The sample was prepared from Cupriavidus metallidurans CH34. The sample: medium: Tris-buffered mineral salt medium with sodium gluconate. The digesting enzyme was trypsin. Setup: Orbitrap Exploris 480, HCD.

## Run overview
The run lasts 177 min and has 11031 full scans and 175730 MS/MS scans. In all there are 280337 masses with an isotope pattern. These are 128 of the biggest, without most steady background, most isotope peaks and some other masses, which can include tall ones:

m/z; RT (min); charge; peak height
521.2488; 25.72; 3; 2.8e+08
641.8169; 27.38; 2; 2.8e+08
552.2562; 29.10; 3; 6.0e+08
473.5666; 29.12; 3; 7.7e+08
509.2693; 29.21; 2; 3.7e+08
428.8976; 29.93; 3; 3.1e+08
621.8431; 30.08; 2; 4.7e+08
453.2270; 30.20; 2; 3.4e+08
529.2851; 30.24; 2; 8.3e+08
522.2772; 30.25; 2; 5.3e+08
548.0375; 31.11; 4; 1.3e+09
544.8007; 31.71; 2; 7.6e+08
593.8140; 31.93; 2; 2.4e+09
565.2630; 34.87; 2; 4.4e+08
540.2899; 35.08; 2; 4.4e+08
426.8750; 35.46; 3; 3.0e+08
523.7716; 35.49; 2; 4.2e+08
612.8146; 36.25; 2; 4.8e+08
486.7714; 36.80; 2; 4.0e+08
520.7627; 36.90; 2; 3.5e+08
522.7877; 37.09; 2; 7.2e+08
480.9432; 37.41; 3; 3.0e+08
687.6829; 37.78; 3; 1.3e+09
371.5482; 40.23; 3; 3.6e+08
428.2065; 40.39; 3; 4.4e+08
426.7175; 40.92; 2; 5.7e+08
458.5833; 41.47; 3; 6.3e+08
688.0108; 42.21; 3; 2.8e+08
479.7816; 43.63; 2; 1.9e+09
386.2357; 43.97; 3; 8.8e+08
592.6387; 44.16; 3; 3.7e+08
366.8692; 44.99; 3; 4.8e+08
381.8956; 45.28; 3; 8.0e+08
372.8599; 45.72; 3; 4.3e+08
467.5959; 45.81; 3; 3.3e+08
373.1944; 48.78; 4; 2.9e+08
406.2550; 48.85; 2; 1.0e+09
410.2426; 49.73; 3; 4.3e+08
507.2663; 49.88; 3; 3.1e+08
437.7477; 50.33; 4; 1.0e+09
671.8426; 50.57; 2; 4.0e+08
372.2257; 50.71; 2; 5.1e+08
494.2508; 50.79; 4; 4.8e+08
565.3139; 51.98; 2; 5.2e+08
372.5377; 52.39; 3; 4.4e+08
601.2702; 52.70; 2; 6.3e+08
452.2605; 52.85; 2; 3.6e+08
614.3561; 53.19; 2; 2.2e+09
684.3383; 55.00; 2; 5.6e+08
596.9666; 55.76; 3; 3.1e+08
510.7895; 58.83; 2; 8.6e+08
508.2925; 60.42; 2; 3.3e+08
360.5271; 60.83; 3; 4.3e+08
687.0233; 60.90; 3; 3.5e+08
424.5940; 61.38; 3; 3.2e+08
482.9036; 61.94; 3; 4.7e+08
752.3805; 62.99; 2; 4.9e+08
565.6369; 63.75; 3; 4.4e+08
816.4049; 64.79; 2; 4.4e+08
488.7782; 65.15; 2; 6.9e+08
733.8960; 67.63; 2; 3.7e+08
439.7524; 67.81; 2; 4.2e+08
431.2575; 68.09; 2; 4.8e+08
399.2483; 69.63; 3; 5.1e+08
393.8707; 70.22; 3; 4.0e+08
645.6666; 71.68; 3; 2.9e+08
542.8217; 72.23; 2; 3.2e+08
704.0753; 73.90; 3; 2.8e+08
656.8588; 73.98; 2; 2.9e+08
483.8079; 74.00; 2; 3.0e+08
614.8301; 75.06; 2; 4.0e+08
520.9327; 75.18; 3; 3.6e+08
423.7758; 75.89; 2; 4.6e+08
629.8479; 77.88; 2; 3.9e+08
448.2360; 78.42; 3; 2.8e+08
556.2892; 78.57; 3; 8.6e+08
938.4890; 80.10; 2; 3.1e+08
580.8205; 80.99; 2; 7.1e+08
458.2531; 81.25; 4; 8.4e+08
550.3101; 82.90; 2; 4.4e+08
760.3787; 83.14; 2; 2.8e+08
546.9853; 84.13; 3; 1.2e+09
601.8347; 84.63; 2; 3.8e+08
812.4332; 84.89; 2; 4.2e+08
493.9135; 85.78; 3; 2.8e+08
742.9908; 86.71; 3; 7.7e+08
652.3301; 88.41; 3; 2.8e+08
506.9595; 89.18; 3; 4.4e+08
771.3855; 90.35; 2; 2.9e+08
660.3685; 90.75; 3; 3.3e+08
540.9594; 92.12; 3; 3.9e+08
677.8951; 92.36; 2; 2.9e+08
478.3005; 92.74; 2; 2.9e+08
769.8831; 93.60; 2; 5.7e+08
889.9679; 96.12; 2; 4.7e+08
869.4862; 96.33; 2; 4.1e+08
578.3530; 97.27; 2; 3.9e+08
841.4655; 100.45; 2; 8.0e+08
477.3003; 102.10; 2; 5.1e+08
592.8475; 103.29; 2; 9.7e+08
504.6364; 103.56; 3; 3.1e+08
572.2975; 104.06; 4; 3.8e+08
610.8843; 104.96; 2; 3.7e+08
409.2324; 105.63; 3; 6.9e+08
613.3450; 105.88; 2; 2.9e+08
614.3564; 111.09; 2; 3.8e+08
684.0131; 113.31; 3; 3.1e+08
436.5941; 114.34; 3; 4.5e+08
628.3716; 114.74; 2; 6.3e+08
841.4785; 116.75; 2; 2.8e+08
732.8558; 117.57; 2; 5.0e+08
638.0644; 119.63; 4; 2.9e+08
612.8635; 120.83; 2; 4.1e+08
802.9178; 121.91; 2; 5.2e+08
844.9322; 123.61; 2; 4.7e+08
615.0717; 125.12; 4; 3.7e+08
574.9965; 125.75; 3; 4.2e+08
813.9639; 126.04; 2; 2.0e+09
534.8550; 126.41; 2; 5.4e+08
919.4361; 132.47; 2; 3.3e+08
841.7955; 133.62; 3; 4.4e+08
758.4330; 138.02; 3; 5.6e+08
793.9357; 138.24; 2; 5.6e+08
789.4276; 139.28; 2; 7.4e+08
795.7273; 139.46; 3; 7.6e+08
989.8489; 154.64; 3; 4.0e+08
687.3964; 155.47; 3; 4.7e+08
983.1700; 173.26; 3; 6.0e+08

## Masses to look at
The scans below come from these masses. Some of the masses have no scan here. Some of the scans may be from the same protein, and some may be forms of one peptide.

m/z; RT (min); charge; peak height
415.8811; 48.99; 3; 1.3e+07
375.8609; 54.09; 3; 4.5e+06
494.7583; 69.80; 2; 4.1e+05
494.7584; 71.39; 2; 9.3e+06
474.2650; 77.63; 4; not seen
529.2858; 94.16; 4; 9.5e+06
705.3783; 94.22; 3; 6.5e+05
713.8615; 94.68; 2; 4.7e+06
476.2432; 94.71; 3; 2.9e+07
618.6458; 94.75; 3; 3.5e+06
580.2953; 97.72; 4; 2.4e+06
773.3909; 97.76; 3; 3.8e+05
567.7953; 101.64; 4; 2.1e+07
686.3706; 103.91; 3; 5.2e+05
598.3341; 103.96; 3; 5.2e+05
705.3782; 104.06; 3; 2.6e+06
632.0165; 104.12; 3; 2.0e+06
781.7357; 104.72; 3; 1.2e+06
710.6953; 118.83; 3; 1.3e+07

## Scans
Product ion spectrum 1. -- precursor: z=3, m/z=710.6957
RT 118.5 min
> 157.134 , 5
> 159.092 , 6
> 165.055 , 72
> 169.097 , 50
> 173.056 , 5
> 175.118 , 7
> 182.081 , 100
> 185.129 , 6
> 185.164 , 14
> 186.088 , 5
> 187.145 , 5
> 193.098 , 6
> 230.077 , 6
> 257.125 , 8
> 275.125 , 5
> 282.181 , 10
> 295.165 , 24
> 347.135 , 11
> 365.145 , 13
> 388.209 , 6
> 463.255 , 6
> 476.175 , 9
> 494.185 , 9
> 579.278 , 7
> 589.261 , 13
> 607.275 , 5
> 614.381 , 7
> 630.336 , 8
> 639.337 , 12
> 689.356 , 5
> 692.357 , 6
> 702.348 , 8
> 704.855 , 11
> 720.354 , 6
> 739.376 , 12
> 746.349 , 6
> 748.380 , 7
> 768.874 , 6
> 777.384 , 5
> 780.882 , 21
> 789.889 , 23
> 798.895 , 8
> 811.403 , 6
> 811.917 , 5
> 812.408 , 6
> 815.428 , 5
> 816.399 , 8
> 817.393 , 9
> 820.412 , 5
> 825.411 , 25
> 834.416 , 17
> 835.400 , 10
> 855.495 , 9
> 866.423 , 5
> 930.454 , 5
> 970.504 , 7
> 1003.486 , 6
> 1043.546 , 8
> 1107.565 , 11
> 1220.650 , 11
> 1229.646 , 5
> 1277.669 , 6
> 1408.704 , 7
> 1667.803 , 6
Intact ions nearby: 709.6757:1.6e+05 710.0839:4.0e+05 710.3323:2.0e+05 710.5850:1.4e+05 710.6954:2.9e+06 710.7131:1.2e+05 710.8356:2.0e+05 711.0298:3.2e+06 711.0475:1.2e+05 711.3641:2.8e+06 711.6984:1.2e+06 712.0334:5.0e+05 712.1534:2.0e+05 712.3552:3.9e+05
What each peak is:
| m/z | ion |
|---|---|
| 182.081 | y_1 |
| 295.165 | y_2 |
| 463.255 | y_4 |
| 173.056 | b_2 |
| 230.077 | b_3 |
| 494.185 | b_5 |
| 607.275 | b_6 |
| 720.354 | b_7 |
| 970.504 | b_9 |
| 1107.565 | b_10 |
| 1220.650 | b_11 |
| 1277.669 | b_12 |
| 639.337 | b_12^2 |
| 1408.704 | b_13 |
| 704.855 | b_13^2 |
| 748.380 | b_14^2 |
| 798.895 | b_15^2 |
| 1667.803 | b_16 |
| 834.416 | b_16^2 |
| 835.400 | y_8-18 |
| 476.175 | b_5-18 |
| 589.261 | b_6-18 |
| 702.348 | b_7-18 |
| 815.428 | b_8-18 |
| 630.336 | b_12-18^2 |
| 739.376 | b_14-18^2 |
| 789.889 | b_15-18^2 |
| 825.411 | b_16-18^2 |
| 579.278 | a_6 |
| 692.357 | a_7 |
| 157.134 | internal AL-28 |
| 169.097 | internal AP |
| 185.129 | internal AL |
| 275.125 | internal HH |
| 282.181 | internal PAL |
| 388.209 | internal IHH |
Call: GDGYTILIHHIGMSTAPALY, probability 0.99
Source protein: Extra-cytoplasmic Solute Receptor (bug, Q1LS60)

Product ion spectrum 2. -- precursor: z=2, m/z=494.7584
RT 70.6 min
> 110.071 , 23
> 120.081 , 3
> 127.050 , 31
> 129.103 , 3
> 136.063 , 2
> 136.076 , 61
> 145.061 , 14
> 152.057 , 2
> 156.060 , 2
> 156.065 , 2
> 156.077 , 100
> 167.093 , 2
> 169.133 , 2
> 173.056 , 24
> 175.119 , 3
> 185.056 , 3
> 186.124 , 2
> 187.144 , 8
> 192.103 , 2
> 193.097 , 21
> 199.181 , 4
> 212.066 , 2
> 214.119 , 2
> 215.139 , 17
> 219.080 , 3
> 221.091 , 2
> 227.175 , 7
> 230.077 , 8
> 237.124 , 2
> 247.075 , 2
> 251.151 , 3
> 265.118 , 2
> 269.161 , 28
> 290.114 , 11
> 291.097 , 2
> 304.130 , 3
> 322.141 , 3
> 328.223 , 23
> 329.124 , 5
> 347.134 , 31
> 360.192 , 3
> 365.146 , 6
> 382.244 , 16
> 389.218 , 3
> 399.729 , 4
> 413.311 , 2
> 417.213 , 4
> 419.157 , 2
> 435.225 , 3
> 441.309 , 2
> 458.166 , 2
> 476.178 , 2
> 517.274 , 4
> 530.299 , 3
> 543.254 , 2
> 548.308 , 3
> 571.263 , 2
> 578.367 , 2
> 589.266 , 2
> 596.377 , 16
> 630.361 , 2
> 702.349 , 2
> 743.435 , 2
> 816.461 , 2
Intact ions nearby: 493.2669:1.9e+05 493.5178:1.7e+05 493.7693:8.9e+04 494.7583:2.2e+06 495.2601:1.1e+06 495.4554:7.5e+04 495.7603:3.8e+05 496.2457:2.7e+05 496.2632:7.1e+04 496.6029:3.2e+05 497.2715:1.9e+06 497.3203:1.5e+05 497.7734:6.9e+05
What each peak is:
| m/z | ion |
|---|---|
| 156.077 | y_1 |
| 269.161 | y_2 |
| 382.244 | y_3 |
| 596.377 | y_5 |
| 816.461 | y_7 |
| 173.056 | b_2 |
| 230.077 | b_3 |
| 251.151 | y_2-18 |
| 578.367 | y_5-18 |
| 399.729 | y_7-18^2 |
| 212.066 | b_3-18 |
| 476.178 | b_5-18 |
| 589.266 | b_6-18 |
| 702.349 | b_7-18 |
| 145.061 | a_2 |
| 187.144 | internal TI-28 |
| 193.097 | internal GY-28 |
| 199.181 | internal IL-28 |
| 215.139 | internal TI |
| 221.091 | internal GY |
| 227.175 | internal IL |
| 237.124 | internal YT-28 |
| 265.118 | internal YT |
| 304.130 | internal GYT-18 |
| 322.141 | internal GYT |
| 328.223 | internal TIL |
| 435.225 | internal GYTI |
| 441.309 | internal TILI |
| 110.071 | imm H |
| 136.076 | imm Y |
Call: GDGYTILIH, probability 0.99
Source protein: Extra-cytoplasmic Solute Receptor (bug, Q1LS60)

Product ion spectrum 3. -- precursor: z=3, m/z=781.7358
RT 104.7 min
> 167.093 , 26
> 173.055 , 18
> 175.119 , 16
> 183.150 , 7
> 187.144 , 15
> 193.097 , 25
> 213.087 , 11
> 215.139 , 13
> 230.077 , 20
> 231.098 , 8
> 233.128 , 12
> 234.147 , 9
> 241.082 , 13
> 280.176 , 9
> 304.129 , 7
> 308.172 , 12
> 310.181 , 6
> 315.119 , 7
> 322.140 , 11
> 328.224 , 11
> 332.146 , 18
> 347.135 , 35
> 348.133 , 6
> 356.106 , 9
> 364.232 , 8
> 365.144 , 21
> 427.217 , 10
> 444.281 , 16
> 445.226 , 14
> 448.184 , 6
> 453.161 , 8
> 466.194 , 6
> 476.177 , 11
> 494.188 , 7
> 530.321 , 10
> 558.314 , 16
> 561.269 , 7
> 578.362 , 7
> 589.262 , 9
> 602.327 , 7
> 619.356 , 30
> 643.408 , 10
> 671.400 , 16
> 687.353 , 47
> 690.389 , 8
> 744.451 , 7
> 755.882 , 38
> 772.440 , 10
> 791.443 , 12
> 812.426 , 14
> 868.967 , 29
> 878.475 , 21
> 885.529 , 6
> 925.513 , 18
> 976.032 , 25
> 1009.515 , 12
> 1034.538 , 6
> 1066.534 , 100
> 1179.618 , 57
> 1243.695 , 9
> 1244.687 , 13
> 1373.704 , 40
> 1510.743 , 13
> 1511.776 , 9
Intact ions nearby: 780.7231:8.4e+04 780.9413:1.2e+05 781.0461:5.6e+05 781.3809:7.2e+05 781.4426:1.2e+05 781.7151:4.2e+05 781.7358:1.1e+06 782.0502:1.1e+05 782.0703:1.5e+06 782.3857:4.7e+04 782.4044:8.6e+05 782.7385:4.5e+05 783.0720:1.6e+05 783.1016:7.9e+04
Compared with scan 1, this peptide measures about 213.12 Da heavier. Shared peaks include that scan's b_2, b_3 and b_5.
What each peak is:
| m/z | ion |
|---|---|
| 175.119 | y_1 |
| 619.356 | y_5 |
| 310.181 | y_5^2 |
| 690.389 | y_6 |
| 791.443 | y_7 |
| 878.475 | y_8 |
| 1009.515 | y_9 |
| 1066.534 | y_10 |
| 1179.618 | y_11 |
| 1373.704 | y_12 |
| 687.353 | y_12^2 |
| 755.882 | y_13^2 |
| 812.426 | y_14^2 |
| 868.967 | y_15^2 |
| 925.513 | y_16^2 |
| 976.032 | y_17^2 |
| 173.055 | b_2 |
| 230.077 | b_3 |
| 494.188 | b_5 |
| 602.327 | y_5-17 |
| 476.177 | b_5-18 |
| 589.262 | b_6-18 |
| 466.194 | a_5 |
| 187.144 | internal TI-28 |
| 215.139 | internal TI |
| 280.176 | internal H(cam)I-28 |
| 304.129 | internal GYT-18 |
| 308.172 | internal H(cam)I |
| 322.140 | internal GYT |
| 328.224 | internal TIL |
| 332.146 | internal HH(cam) |
| 364.232 | internal LIH |
| 558.314 | internal LIHH(cam) |
Call: GDGYTILIHH(cam)IGMSTAPALYR, probability 0.85
Source protein: Extra-cytoplasmic Solute Receptor (bug, Q1LS60)

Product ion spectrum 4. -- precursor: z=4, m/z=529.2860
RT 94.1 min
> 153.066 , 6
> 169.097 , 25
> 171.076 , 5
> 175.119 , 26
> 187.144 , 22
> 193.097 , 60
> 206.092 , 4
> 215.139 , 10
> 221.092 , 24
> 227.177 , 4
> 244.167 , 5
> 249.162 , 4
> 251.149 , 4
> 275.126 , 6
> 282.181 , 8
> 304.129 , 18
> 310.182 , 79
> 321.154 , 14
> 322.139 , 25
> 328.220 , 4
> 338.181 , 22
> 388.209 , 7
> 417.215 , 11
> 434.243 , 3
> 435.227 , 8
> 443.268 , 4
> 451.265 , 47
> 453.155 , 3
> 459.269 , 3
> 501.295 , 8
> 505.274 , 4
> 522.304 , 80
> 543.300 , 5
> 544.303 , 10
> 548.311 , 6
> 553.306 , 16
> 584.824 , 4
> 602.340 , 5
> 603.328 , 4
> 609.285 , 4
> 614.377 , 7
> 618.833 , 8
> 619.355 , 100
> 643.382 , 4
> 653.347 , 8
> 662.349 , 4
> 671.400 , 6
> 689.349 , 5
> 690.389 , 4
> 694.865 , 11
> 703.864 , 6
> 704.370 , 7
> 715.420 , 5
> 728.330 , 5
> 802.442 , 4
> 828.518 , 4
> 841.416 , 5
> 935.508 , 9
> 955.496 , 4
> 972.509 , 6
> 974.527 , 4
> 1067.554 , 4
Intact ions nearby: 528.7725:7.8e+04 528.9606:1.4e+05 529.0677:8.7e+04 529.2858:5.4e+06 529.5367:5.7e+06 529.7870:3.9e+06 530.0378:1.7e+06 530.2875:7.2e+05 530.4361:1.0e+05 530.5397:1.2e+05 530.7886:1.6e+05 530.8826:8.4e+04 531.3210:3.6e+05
Compared with scan 3, this peptide measures about 229.07 Da lighter. Shared peaks include that scan's y_1, y_5, y_5^2 and y_6.
What each peak is:
| m/z | ion |
|---|---|
| 175.119 | y_1 |
| 338.181 | y_2 |
| 451.265 | y_3 |
| 522.304 | y_4 |
| 619.355 | y_5 |
| 310.182 | y_5^2 |
| 690.389 | y_6 |
| 221.092 | b_2 |
| 322.139 | b_3 |
| 435.227 | b_4 |
| 548.311 | b_5 |
| 935.508 | b_8 |
| 553.306 | b_10^2 |
| 618.833 | b_11^2 |
| 662.349 | b_12^2 |
| 321.154 | y_2-17 |
| 434.243 | y_3-17 |
| 505.274 | y_4-17 |
| 304.129 | b_3-18 |
| 417.215 | b_4-18 |
| 643.382 | b_6-18 |
| 544.303 | b_10-18^2 |
| 653.347 | b_12-18^2 |
| 703.864 | b_13-18^2 |
| 193.097 | a_2 |
| 169.097 | internal AP |
| 187.144 | internal TI-28 |
| 215.139 | internal TI |
| 227.177 | internal IL |
| 251.149 | internal IH |
| 275.126 | internal HH |
| 282.181 | internal PAL |
| 328.220 | internal TIL |
| 388.209 | internal IHH |
| 501.295 | internal LIHH |
| 704.370 | b_13-18^2 iso1 |
Call: GYTILIHHIGMSTAPALYR, probability 0.99
Source protein: Extra-cytoplasmic Solute Receptor (bug, Q1LS60)

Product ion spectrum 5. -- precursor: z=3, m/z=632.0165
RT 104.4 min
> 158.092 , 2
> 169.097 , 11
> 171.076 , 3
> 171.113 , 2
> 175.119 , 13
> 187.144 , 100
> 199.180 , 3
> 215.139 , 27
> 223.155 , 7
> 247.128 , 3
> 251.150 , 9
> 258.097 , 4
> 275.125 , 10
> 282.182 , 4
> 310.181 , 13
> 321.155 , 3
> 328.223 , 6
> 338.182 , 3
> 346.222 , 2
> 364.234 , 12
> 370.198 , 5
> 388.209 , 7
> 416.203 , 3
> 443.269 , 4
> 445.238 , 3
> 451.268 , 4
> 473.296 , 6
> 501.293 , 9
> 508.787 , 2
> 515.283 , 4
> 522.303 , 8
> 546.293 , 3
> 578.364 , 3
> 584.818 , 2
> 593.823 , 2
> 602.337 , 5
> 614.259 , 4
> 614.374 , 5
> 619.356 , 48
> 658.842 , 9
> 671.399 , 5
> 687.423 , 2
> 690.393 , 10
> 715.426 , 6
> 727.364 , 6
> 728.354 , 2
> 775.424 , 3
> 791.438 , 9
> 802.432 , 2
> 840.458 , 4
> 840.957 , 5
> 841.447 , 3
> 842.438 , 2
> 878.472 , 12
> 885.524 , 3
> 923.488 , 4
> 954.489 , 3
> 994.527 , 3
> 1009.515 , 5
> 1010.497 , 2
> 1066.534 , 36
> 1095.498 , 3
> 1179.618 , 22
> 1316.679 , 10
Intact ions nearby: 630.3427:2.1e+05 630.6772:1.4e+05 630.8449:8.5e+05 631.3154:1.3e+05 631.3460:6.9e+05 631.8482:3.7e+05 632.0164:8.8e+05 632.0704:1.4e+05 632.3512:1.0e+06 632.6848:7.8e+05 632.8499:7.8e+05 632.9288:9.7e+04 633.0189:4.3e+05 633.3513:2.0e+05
Against scan 4, this peptide measures about 220.09 Da lighter. Shared peaks include that scan's y_1, y_2, y_3, y_4, y_5, y_5^2 and y_6. Shifted by that mass, divided by the ion's charge: scan 4's b_4 to 215.139 (b_2 here), b_5 to 328.223 (b_3 here), b_8 to 715.426 (b_6 here), b_10^2 to 443.269 (b_8^2 here), b_11^2 to 508.787 (b_9^2 here).
What each peak is:
| m/z | ion |
|---|---|
| 175.119 | y_1 |
| 338.182 | y_2 |
| 451.268 | y_3 |
| 522.303 | y_4 |
| 619.356 | y_5 |
| 310.181 | y_5^2 |
| 690.393 | y_6 |
| 791.438 | y_7 |
| 878.472 | y_8 |
| 1009.515 | y_9 |
| 1066.534 | y_10 |
| 1179.618 | y_11 |
| 1316.679 | y_12 |
| 658.842 | y_12^2 |
| 727.364 | y_13^2 |
| 840.458 | y_15^2 |
| 215.139 | b_2 |
| 328.223 | b_3 |
| 578.364 | b_5 |
| 715.426 | b_6 |
| 885.524 | b_8 |
| 443.269 | b_8^2 |
| 508.787 | b_9^2 |
| 158.092 | y_1-17 |
| 321.155 | y_2-17 |
| 602.337 | y_5-17 |
| 593.823 | b_11-18^2 |
| 187.144 | a_2 |
| 169.097 | internal AP |
| 171.113 | internal IG |
| 223.155 | internal IH-28 |
| 247.128 | internal HH-28 |
| 251.150 | internal IH |
| 275.125 | internal HH |
| 282.182 | internal PAL |
| 364.234 | internal LIH |
| 388.209 | internal IHH |
| 501.293 | internal LIHH |
| 840.957 | y_15^2 iso1 |
Call: TILIHHIGMSTAPALYR, probability 0.99
Source protein: Extra-cytoplasmic Solute Receptor (bug, Q1LS60)

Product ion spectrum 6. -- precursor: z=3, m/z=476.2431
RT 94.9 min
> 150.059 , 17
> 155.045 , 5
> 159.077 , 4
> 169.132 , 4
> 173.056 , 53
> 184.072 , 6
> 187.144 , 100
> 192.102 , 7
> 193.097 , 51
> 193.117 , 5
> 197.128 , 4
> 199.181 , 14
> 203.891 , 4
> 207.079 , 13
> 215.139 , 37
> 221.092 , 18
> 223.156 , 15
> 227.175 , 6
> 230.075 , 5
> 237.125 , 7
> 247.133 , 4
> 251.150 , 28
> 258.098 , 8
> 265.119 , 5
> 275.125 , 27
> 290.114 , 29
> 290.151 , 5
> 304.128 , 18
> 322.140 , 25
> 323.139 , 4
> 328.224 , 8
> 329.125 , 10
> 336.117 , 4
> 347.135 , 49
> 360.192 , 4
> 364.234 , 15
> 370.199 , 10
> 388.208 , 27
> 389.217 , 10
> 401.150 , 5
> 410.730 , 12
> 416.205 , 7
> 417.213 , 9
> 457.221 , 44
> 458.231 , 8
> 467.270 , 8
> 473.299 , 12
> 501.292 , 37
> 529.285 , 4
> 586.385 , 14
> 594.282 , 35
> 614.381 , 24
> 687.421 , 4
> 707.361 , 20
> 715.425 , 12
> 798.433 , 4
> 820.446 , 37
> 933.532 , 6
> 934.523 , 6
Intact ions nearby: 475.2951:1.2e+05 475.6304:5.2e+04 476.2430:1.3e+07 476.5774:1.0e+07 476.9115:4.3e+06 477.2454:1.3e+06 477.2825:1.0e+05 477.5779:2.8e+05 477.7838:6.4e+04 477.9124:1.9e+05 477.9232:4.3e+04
Relative to scan 2, the neutral mass is about 438.21 Da heavier. Recurring here: that scan's b_2 and b_3. Moved by the same mass: that scan's y_1 to 594.282 (y_5 here), y_2 to 707.361 (y_6 here), y_3 to 820.446 (y_7 here).
What each peak is:
| m/z | ion |
|---|---|
| 150.059 | y_1 |
| 207.079 | y_2 |
| 457.221 | y_4 |
| 594.282 | y_5 |
| 707.361 | y_6 |
| 820.446 | y_7 |
| 410.730 | y_7^2 |
| 933.532 | y_8 |
| 467.270 | y_8^2 |
| 173.056 | b_2 |
| 230.075 | b_3 |
| 155.045 | b_2-18 |
| 304.128 | internal GYT-18 |
| 322.140 | internal GYT |
| 328.224 | internal TIL |
| 336.117 | internal DGY |
| 364.234 | internal LIH |
| 388.208 | internal IHH |
| 501.292 | internal LIHH |
Call: GDGYTILIHHIGM, probability 0.99
Source protein: Extra-cytoplasmic Solute Receptor (bug, Q1LS60)

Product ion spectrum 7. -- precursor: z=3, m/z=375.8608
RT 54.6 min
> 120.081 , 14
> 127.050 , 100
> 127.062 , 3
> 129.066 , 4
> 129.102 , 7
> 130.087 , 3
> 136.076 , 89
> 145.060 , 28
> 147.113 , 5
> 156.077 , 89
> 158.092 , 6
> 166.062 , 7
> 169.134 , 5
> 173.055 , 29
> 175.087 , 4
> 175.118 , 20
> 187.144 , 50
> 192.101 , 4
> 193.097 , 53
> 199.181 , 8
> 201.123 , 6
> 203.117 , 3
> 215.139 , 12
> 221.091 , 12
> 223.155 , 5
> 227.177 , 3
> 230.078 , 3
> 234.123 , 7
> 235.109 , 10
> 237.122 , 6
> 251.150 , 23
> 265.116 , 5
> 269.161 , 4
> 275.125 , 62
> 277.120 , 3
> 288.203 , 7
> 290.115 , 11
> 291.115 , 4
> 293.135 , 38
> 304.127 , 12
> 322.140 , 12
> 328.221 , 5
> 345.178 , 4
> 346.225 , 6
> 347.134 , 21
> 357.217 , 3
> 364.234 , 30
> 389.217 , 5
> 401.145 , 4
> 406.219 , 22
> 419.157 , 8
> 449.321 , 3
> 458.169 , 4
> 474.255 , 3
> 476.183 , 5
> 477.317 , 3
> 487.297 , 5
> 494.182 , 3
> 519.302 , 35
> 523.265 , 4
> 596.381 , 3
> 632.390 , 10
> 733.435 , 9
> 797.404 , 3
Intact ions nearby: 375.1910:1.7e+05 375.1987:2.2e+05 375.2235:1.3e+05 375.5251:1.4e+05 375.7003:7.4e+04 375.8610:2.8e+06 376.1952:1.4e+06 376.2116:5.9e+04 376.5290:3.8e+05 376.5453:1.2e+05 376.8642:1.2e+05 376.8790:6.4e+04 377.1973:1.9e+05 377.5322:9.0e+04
Against scan 2, the neutral mass is about 137.06 Da heavier. Shared peaks include that scan's b_2, b_3 and y_1. Moved by the same mass: that scan's y_2 to 406.219 (y_3 here), y_3 to 519.302 (y_4 here), y_5 to 733.435 (y_6 here).
What each peak is:
| m/z | ion |
|---|---|
| 156.077 | y_1 |
| 293.135 | y_2 |
| 406.219 | y_3 |
| 519.302 | y_4 |
| 632.390 | y_5 |
| 733.435 | y_6 |
| 173.055 | b_2 |
| 230.078 | b_3 |
| 494.182 | b_5 |
| 275.125 | y_2-18 |
| 145.060 | a_2 |
| 304.127 | internal GYT-18 |
| 322.140 | internal GYT |
| 328.221 | internal TIL |
| 364.234 | internal LIH |
| 477.317 | internal ILIH |
| 136.076 | imm Y |
Call: GDGYTILIHH, probability 0.99
Source protein: Extra-cytoplasmic Solute Receptor (bug, Q1LS60)

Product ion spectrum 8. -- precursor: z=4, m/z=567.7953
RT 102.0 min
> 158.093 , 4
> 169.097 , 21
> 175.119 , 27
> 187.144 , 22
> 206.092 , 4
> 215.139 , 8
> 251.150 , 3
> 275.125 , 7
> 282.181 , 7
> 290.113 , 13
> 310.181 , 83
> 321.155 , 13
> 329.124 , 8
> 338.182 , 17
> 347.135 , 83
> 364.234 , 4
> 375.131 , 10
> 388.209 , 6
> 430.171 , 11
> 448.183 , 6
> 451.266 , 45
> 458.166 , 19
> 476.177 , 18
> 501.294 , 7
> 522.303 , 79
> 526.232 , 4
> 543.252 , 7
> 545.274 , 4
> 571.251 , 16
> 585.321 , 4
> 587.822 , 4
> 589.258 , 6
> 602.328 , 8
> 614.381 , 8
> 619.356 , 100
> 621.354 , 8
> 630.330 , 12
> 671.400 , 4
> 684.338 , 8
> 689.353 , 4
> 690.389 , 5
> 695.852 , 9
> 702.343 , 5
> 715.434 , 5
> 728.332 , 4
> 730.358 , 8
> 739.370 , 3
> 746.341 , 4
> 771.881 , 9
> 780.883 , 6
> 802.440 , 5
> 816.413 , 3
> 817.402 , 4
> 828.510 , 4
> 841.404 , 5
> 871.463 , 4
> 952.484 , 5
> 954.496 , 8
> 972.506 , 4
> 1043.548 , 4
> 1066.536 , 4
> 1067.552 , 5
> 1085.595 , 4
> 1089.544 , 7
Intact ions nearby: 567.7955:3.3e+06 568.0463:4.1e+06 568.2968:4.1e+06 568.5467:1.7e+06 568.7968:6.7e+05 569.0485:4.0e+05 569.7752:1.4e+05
Compared with scan 3, this peptide measures about 75.03 Da lighter. The peaks in common include scan 3's y_1, y_5, y_5^2, y_6 and y_10.
What each peak is:
| m/z | ion |
|---|---|
| 175.119 | y_1 |
| 338.182 | y_2 |
| 451.266 | y_3 |
| 522.303 | y_4 |
| 619.356 | y_5 |
| 310.181 | y_5^2 |
| 690.389 | y_6 |
| 1066.536 | y_10 |
| 375.131 | b_4 |
| 476.177 | b_5 |
| 589.258 | b_6 |
| 702.343 | b_7 |
| 952.484 | b_9 |
| 1089.544 | b_10 |
| 545.274 | b_10^2 |
| 630.330 | b_12^2 |
| 695.852 | b_13^2 |
| 739.370 | b_14^2 |
| 158.093 | y_1-17 |
| 321.155 | y_2-17 |
| 602.328 | y_5-17 |
| 458.166 | b_5-18 |
| 571.251 | b_6-18 |
| 684.338 | b_7-18 |
| 730.358 | b_14-18^2 |
| 780.883 | b_15-18^2 |
| 816.413 | b_16-18^2 |
| 347.135 | a_4 |
| 448.183 | a_5 |
| 169.097 | internal AP |
| 187.144 | internal TI-28 |
| 215.139 | internal TI |
| 251.150 | internal IH |
| 275.125 | internal HH |
| 282.181 | internal PAL |
| 364.234 | internal LIH |
| 388.209 | internal IHH |
| 501.294 | internal LIHH |
Call: GD(-h2o)GYTILIHHIGMSTAPALYR, probability 0.55; else GDGYT(-h2o)ILIHHIGMSTAPALYR, probability 0.35
Source protein: Extra-cytoplasmic Solute Receptor (bug, Q1LS60)

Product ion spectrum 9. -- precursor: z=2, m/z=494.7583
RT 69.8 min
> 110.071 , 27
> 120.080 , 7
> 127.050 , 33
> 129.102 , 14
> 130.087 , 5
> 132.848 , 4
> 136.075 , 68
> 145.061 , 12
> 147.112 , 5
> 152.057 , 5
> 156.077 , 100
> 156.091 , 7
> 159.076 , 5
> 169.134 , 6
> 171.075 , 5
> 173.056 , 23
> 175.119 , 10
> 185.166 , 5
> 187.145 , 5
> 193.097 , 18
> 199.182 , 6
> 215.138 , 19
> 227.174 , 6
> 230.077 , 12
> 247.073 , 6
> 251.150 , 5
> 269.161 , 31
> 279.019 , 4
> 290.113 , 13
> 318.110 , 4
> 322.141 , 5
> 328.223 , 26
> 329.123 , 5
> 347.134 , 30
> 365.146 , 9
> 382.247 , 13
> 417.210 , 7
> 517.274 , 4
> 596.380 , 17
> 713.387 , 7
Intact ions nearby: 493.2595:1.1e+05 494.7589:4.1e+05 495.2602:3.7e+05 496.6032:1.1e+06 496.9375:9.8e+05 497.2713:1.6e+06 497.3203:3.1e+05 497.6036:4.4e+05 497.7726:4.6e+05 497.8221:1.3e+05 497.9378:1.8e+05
Same precursor as scan 2. The peaks in common include that scan's b_2, b_3, y_1, y_2, y_3 and y_5.
What each peak is:
| m/z | ion |
|---|---|
| 156.077 | y_1 |
| 269.161 | y_2 |
| 382.247 | y_3 |
| 596.380 | y_5 |
| 173.056 | b_2 |
| 230.077 | b_3 |
| 251.150 | y_2-18 |
| 145.061 | a_2 |
| 187.145 | internal TI-28 |
| 215.138 | internal TI |
| 322.141 | internal GYT |
| 328.223 | internal TIL |
| 110.071 | imm H |
| 136.075 | imm Y |
Call: GDGYTILIH, probability 0.99
Source protein: Extra-cytoplasmic Solute Receptor (bug, Q1LS60)

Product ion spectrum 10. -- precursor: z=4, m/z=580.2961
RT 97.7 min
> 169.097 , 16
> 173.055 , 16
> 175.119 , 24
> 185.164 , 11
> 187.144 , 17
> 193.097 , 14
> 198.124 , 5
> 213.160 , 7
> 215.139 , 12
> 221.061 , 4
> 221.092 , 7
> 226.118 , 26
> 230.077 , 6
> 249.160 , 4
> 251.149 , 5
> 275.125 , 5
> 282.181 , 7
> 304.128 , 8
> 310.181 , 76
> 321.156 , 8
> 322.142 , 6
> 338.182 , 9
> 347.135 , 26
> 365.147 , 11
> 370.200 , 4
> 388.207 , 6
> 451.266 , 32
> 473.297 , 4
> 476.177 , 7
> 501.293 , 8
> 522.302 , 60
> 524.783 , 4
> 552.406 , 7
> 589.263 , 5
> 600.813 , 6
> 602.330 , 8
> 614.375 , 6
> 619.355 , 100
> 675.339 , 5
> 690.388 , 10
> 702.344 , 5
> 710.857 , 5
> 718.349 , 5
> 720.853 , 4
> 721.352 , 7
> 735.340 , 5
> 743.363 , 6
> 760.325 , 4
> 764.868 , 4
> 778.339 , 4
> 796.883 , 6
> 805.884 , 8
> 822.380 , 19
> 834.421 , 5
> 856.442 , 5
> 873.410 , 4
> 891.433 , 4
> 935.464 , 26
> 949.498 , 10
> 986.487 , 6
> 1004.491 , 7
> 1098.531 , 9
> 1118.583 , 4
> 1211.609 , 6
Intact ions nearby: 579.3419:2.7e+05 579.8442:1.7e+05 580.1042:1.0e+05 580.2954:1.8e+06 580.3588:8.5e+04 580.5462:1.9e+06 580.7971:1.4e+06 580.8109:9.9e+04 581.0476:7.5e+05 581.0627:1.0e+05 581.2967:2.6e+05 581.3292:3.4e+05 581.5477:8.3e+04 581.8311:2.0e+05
Against scan 3, the neutral mass is about 25.03 Da lighter. The peaks in common include that scan's b_2, b_3, y_1, y_5, y_5^2 and y_6. Shifted by that mass, divided by the ion's charge: scan 3's y_13^2 to 743.363, y_15^2 to 856.442.
What each peak is:
| m/z | ion |
|---|---|
| 175.119 | y_1 |
| 338.182 | y_2 |
| 451.266 | y_3 |
| 522.302 | y_4 |
| 619.355 | y_5 |
| 310.181 | y_5^2 |
| 690.388 | y_6 |
| 1098.531 | y_10 |
| 1211.609 | y_11 |
| 743.363 | y_13^2 |
| 856.442 | y_15^2 |
| 173.055 | b_2 |
| 230.077 | b_3 |
| 720.853 | b_13^2 |
| 321.156 | y_2-17 |
| 602.330 | y_5-17 |
| 476.177 | b_5-18 |
| 589.263 | b_6-18 |
| 702.344 | b_7-18 |
| 805.884 | b_15-18^2 |
| 169.097 | internal AP |
| 187.144 | internal TI-28 |
| 193.097 | internal GY-28 |
| 215.139 | internal TI |
| 221.061 | internal GM(diox) |
| 221.092 | internal GY |
| 251.149 | internal IH |
| 275.125 | internal HH |
| 282.181 | internal PAL |
| 304.128 | internal GYT-18 |
| 322.142 | internal GYT |
| 388.207 | internal IHH |
| 501.293 | internal LIHH |
| 721.352 | b_13^2 iso1 |
Call: GDGYTILIHHIGM(diox)STAPALYR, probability 0.85
Source protein: Extra-cytoplasmic Solute Receptor (bug, Q1LS60)

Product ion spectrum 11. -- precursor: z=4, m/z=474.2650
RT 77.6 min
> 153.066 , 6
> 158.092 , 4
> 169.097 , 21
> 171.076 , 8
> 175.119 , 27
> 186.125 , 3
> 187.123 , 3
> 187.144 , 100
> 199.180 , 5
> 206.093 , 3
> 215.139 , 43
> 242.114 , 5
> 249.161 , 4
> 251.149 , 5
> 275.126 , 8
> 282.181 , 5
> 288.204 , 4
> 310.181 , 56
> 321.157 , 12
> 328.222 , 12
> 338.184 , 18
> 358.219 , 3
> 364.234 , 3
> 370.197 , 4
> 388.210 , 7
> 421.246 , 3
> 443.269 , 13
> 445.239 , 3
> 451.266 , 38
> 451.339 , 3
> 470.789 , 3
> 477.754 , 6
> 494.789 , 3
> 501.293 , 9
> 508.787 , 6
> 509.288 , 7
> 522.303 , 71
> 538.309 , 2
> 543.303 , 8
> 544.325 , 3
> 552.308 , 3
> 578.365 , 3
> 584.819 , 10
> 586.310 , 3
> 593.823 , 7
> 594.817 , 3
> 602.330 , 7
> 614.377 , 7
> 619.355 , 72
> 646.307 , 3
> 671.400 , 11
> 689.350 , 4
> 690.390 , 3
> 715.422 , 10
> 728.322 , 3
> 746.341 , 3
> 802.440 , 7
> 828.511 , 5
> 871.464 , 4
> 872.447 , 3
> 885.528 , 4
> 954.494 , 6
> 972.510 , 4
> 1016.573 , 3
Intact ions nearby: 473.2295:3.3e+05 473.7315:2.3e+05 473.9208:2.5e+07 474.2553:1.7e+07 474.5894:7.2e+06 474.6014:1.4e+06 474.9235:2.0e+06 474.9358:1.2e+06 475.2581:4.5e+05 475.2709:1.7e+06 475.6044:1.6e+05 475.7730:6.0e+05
Same neutral mass as scan 5, at another charge, but 27 min earlier. Recurring here: that scan's b_9^2, y_1, y_2, y_3, y_4, y_5, y_5^2 and y_6.
What each peak is:
| m/z | ion |
|---|---|
| 175.119 | y_1 |
| 338.184 | y_2 |
| 451.266 | y_3 |
| 522.303 | y_4 |
| 619.355 | y_5 |
| 310.181 | y_5^2 |
| 690.390 | y_6 |
| 215.139 | b_2 |
| 328.222 | b_3 |
| 578.365 | b_5 |
| 715.422 | b_6 |
| 358.219 | b_6^2 |
| 828.511 | b_7 |
| 885.528 | b_8 |
| 443.269 | b_8^2 |
| 1016.573 | b_9 |
| 508.787 | b_9^2 |
| 552.308 | b_10^2 |
| 158.092 | y_1-17 |
| 321.157 | y_2-17 |
| 602.330 | y_5-17 |
| 543.303 | b_10-18^2 |
| 593.823 | b_11-18^2 |
| 187.144 | a_2 |
| 169.097 | internal AP |
| 251.149 | internal IH |
| 275.126 | internal HH |
| 282.181 | internal PAL |
| 364.234 | internal LIH |
| 388.210 | internal IHH |
| 501.293 | internal LIHH |
Call: TILIHHIGMSTAPALYR, probability 0.99
Source protein: Extra-cytoplasmic Solute Receptor (bug, Q1LS60)

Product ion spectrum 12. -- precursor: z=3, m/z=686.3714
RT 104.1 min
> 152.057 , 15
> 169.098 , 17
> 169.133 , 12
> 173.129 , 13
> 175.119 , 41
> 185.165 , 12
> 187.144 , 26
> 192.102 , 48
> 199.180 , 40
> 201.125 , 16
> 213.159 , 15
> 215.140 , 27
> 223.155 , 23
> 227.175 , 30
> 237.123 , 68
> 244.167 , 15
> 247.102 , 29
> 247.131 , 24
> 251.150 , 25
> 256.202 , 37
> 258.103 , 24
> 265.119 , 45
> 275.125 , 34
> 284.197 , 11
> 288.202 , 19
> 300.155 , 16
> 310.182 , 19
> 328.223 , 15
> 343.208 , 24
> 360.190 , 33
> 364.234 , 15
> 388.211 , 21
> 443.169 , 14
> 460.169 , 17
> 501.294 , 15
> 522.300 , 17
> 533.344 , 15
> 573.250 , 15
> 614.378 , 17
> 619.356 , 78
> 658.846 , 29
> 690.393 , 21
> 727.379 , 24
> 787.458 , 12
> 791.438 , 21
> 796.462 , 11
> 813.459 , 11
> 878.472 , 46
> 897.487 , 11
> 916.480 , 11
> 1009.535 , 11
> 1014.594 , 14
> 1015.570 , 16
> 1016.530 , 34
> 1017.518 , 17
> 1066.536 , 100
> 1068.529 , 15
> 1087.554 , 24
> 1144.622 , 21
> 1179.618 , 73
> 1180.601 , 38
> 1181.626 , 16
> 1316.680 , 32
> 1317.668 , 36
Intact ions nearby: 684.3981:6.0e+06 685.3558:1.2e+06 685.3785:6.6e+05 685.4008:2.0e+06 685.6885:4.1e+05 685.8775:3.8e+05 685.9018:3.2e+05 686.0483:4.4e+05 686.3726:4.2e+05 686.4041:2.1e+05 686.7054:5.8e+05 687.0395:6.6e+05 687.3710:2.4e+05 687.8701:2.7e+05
Relative to scan 4, this peptide measures about 57.02 Da lighter. The peaks in common include scan 4's y_1, y_4, y_5, y_5^2 and y_6. Moved by the same mass: that scan's b_3 to 265.119 (b_2 here).
What each peak is:
| m/z | ion |
|---|---|
| 175.119 | y_1 |
| 522.300 | y_4 |
| 619.356 | y_5 |
| 310.182 | y_5^2 |
| 690.393 | y_6 |
| 791.438 | y_7 |
| 1066.536 | y_10 |
| 1316.680 | y_12 |
| 658.846 | y_12^2 |
| 727.379 | y_13^2 |
| 265.119 | b_2 |
| 360.190 | b_3-18 |
| 237.123 | a_2 |
| 328.223 | internal TIL |
| 364.234 | internal LIH |
| 388.211 | internal IHH |
| 501.294 | internal LIHH |
Call: YTILIHHIGMSTAPALYR, probability 0.99
Source protein: Extra-cytoplasmic Solute Receptor (bug, Q1LS60)

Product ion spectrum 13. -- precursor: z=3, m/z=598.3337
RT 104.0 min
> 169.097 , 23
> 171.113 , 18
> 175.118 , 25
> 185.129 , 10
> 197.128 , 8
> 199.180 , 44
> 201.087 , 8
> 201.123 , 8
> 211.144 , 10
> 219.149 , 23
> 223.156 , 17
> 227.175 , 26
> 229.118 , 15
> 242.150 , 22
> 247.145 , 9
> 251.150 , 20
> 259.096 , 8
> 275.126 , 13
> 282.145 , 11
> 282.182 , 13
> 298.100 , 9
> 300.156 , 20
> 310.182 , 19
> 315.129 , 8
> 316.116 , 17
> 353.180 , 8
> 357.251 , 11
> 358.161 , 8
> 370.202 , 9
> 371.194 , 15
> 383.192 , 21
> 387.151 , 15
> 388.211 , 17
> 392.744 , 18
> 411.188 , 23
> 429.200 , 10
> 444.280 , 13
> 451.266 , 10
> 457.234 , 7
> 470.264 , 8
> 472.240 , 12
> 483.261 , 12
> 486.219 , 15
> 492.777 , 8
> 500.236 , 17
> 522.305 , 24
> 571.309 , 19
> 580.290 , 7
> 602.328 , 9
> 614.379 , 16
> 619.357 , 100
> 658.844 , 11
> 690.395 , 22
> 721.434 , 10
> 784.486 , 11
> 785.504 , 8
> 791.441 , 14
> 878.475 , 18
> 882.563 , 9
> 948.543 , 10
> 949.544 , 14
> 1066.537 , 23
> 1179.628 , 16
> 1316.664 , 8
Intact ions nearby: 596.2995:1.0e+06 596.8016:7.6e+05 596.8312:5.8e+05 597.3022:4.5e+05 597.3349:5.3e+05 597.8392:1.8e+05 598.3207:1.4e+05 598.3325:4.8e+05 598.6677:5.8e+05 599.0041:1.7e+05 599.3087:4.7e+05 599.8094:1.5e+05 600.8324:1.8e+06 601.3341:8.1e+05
Against scan 5, the neutral mass is about 101.05 Da lighter. The peaks in common include scan 5's y_5, y_5^2, y_6, y_7, y_8, y_10, y_11 and y_12^2. Moved by the same mass, divided by the ion's charge: scan 5's b_3 to 227.175 (b_2 here), b_6 to 614.379 (b_5 here), b_8 to 784.486 (b_7 here), b_8^2 to 392.744 (b_7^2 here).
What each peak is:
| m/z | ion |
|---|---|
| 175.118 | y_1 |
| 451.266 | y_3 |
| 522.305 | y_4 |
| 619.357 | y_5 |
| 310.182 | y_5^2 |
| 690.395 | y_6 |
| 791.441 | y_7 |
| 878.475 | y_8 |
| 1066.537 | y_10 |
| 1179.628 | y_11 |
| 658.844 | y_12^2 |
| 227.175 | b_2 |
| 614.379 | b_5 |
| 784.486 | b_7 |
| 392.744 | b_7^2 |
| 602.328 | y_5-17 |
| 492.777 | b_9-18^2 |
| 199.180 | a_2 |
| 169.097 | internal AP |
| 171.113 | internal IG |
| 185.129 | internal AL |
| 223.156 | internal IH-28 |
| 251.150 | internal IH |
| 275.126 | internal HH |
| 282.182 | internal PAL |
| 388.211 | internal IHH |
Call: ILIHHIGMSTAPALYR, probability 0.99
Source protein: Extra-cytoplasmic Solute Receptor (bug, Q1LS60)

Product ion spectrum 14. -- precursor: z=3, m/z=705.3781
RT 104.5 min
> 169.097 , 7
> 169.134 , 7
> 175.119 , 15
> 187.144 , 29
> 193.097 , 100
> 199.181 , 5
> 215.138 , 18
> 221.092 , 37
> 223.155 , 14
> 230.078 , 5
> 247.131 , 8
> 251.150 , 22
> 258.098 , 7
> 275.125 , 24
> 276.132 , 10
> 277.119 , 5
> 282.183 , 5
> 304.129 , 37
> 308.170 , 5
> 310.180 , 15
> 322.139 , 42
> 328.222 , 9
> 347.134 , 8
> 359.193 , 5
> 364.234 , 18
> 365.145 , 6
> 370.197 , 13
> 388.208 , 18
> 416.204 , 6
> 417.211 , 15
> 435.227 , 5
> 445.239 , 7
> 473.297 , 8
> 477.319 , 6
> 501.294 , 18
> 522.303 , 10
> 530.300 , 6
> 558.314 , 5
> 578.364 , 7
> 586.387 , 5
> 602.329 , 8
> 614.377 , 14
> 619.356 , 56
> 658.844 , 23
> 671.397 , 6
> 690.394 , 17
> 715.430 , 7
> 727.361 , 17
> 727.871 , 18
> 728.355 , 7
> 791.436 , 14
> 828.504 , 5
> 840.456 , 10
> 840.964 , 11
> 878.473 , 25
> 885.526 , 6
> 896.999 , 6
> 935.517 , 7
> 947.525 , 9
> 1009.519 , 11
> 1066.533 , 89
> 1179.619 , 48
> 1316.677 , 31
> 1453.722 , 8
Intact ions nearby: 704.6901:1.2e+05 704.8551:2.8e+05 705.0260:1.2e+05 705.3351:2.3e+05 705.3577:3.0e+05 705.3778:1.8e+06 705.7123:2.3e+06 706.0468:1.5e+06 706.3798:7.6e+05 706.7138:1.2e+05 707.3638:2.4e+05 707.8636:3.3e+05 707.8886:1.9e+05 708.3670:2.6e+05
Same neutral mass as scan 4, in a different charge state, but 10 min later. Shared peaks include scan 4's b_3, b_4, b_8, y_1, y_4, y_5, y_5^2 and y_6.
What each peak is:
| m/z | ion |
|---|---|
| 175.119 | y_1 |
| 522.303 | y_4 |
| 619.356 | y_5 |
| 310.180 | y_5^2 |
| 690.394 | y_6 |
| 791.436 | y_7 |
| 878.473 | y_8 |
| 1009.519 | y_9 |
| 1066.533 | y_10 |
| 1179.619 | y_11 |
| 1316.677 | y_12 |
| 658.844 | y_12^2 |
| 1453.722 | y_13 |
| 840.456 | y_15^2 |
| 896.999 | y_16^2 |
| 947.525 | y_17^2 |
| 221.092 | b_2 |
| 322.139 | b_3 |
| 435.227 | b_4 |
| 935.517 | b_8 |
| 602.329 | y_5-17 |
| 304.129 | b_3-18 |
| 417.211 | b_4-18 |
| 530.300 | b_5-18 |
| 193.097 | a_2 |
| 169.097 | internal AP |
| 187.144 | internal TI-28 |
| 215.138 | internal TI |
| 223.155 | internal IH-28 |
| 247.131 | internal HH-28 |
| 251.150 | internal IH |
| 275.125 | internal HH |
| 282.183 | internal PAL |
| 308.170 | internal HIG |
| 328.222 | internal TIL |
| 364.234 | internal LIH |
| 388.208 | internal IHH |
| 477.319 | internal ILIH |
| 501.294 | internal LIHH |
| 840.964 | y_15^2 iso1 |
Call: GYTILIHHIGMSTAPALYR, probability 0.99
Source protein: Extra-cytoplasmic Solute Receptor (bug, Q1LS60)

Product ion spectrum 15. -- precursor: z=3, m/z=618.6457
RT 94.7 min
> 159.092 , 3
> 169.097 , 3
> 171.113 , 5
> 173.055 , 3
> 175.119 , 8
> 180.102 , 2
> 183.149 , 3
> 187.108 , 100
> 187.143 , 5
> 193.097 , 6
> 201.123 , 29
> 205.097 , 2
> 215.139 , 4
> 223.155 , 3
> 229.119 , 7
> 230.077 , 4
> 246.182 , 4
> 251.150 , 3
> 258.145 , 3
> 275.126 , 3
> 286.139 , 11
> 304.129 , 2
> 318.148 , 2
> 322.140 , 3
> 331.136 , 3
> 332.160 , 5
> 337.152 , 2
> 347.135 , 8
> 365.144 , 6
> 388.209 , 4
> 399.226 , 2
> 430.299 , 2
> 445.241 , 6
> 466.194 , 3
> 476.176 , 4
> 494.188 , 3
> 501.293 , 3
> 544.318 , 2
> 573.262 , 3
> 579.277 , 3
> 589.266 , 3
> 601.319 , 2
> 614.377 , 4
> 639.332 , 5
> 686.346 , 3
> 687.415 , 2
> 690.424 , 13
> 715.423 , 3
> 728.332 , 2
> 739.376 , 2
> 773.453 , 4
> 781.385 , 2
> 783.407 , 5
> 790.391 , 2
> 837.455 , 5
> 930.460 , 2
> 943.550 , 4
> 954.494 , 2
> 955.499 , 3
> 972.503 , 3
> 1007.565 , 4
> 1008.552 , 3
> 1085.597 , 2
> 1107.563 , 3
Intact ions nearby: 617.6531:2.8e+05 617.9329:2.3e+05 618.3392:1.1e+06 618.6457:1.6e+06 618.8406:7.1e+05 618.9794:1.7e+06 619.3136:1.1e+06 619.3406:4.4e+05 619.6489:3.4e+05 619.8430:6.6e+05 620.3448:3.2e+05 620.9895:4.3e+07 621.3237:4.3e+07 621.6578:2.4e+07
Relative to scan 1, this peptide measures about 276.15 Da lighter. Shared peaks include that scan's b_2, b_3, b_5, b_10 and b_12^2. Moved by the same mass: that scan's y_4 to 187.108 (y_2 here).
What each peak is:
| m/z | ion |
|---|---|
| 187.108 | y_2 |
| 258.145 | y_3 |
| 173.055 | b_2 |
| 230.077 | b_3 |
| 494.188 | b_5 |
| 1107.563 | b_10 |
| 639.332 | b_12^2 |
| 169.097 | y_2-18 |
| 476.176 | b_5-18 |
| 589.266 | b_6-18 |
| 466.194 | a_5 |
| 304.129 | internal GYT-18 |
| 322.140 | internal GYT |
| 388.209 | internal IHH |
| 501.293 | internal LIHH |
Call: GDGYTILIHHIGMSTAPA, probability 0.90
Source protein: Extra-cytoplasmic Solute Receptor (bug, Q1LS60)

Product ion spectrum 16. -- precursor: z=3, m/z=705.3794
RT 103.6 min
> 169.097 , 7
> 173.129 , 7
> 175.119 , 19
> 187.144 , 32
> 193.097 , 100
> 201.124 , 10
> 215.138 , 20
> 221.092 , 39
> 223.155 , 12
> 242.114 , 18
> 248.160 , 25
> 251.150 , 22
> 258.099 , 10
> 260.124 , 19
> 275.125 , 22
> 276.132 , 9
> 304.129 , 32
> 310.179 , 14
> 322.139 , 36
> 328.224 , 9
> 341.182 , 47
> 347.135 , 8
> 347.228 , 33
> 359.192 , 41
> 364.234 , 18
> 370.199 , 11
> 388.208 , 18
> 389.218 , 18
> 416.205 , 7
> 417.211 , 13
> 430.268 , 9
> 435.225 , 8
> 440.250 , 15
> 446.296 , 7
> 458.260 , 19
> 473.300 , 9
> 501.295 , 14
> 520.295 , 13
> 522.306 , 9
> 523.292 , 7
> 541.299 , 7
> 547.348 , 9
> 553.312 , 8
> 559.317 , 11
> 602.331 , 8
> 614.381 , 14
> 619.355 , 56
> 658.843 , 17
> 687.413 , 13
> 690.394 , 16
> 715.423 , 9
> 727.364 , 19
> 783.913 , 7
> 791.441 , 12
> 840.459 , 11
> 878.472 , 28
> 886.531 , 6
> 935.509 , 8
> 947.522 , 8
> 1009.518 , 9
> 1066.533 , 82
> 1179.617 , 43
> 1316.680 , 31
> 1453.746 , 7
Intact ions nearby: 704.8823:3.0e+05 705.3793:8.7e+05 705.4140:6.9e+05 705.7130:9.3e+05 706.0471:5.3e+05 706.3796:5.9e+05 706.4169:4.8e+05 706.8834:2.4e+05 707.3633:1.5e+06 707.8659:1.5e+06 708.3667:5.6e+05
The same neutral mass as scan 4, at another charge, but 10 min later. Recurring here: scan 4's b_4, b_8, b_10^2, y_1, y_4, y_5, y_5^2 and y_6.
What each peak is:
| m/z | ion |
|---|---|
| 175.119 | y_1 |
| 522.306 | y_4 |
| 619.355 | y_5 |
| 310.179 | y_5^2 |
| 690.394 | y_6 |
| 791.441 | y_7 |
| 878.472 | y_8 |
| 1009.518 | y_9 |
| 1066.533 | y_10 |
| 1179.617 | y_11 |
| 1316.680 | y_12 |
| 658.843 | y_12^2 |
| 1453.746 | y_13 |
| 783.913 | y_14^2 |
| 840.459 | y_15^2 |
| 947.522 | y_17^2 |
| 221.092 | b_2 |
| 322.139 | b_3 |
| 435.225 | b_4 |
| 935.509 | b_8 |
| 553.312 | b_10^2 |
| 602.331 | y_5-17 |
| 304.129 | b_3-18 |
| 417.211 | b_4-18 |
| 193.097 | a_2 |
| 169.097 | internal AP |
| 187.144 | internal TI-28 |
| 215.138 | internal TI |
| 223.155 | internal IH-28 |
| 242.114 | internal STA-18 |
| 251.150 | internal IH |
| 260.124 | internal STA |
| 275.125 | internal HH |
| 328.224 | internal TIL |
| 341.182 | internal TAPA |
| 364.234 | internal LIH |
| 388.208 | internal IHH |
| 501.295 | internal LIHH |
Call: GYTILIHHIGMSTAPALYR, probability 0.99
Source protein: Extra-cytoplasmic Solute Receptor (bug, Q1LS60)

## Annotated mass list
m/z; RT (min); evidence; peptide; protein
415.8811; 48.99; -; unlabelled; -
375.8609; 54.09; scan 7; GDGYTILIHH; bug
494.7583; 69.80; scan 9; GDGYTILIH; bug
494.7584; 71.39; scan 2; GDGYTILIH; bug
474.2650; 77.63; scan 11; TILIHHIGMSTAPALYR; bug
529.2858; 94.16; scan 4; GYTILIHHIGMSTAPALYR; bug
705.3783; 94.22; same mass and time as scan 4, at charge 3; GYTILIHHIGMSTAPALYR; bug
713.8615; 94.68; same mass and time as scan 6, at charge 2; GDGYTILIHHIGM; bug
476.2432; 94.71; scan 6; GDGYTILIHHIGM; bug
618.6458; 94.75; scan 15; GDGYTILIHHIGMSTAPA; bug
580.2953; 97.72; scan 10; GDGYTILIHHIGM(diox)STAPALYR; bug
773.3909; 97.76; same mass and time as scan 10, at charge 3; GDGYTILIHHIGM(diox)STAPALYR; bug
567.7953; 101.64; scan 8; GD(-h2o)GYTILIHHIGMSTAPALYR (site uncertain); bug
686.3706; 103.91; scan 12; YTILIHHIGMSTAPALYR; bug
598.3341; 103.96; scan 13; ILIHHIGMSTAPALYR; bug
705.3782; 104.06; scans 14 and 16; GYTILIHHIGMSTAPALYR; bug
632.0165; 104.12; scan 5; TILIHHIGMSTAPALYR; bug
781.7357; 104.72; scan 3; GDGYTILIHH(cam)IGMSTAPALYR; bug
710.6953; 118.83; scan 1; GDGYTILIHHIGMSTAPALY; bug

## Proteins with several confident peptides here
- Scans 1, 2, 3, 4, 5, 6, 7, 8, 9, 10, 11, 12, 13, 14, 15 and 16: 10 peptides of Extra-cytoplasmic Solute Receptor (bug, Q1LS60). These scans cover residues 87-107 of its 328 residues.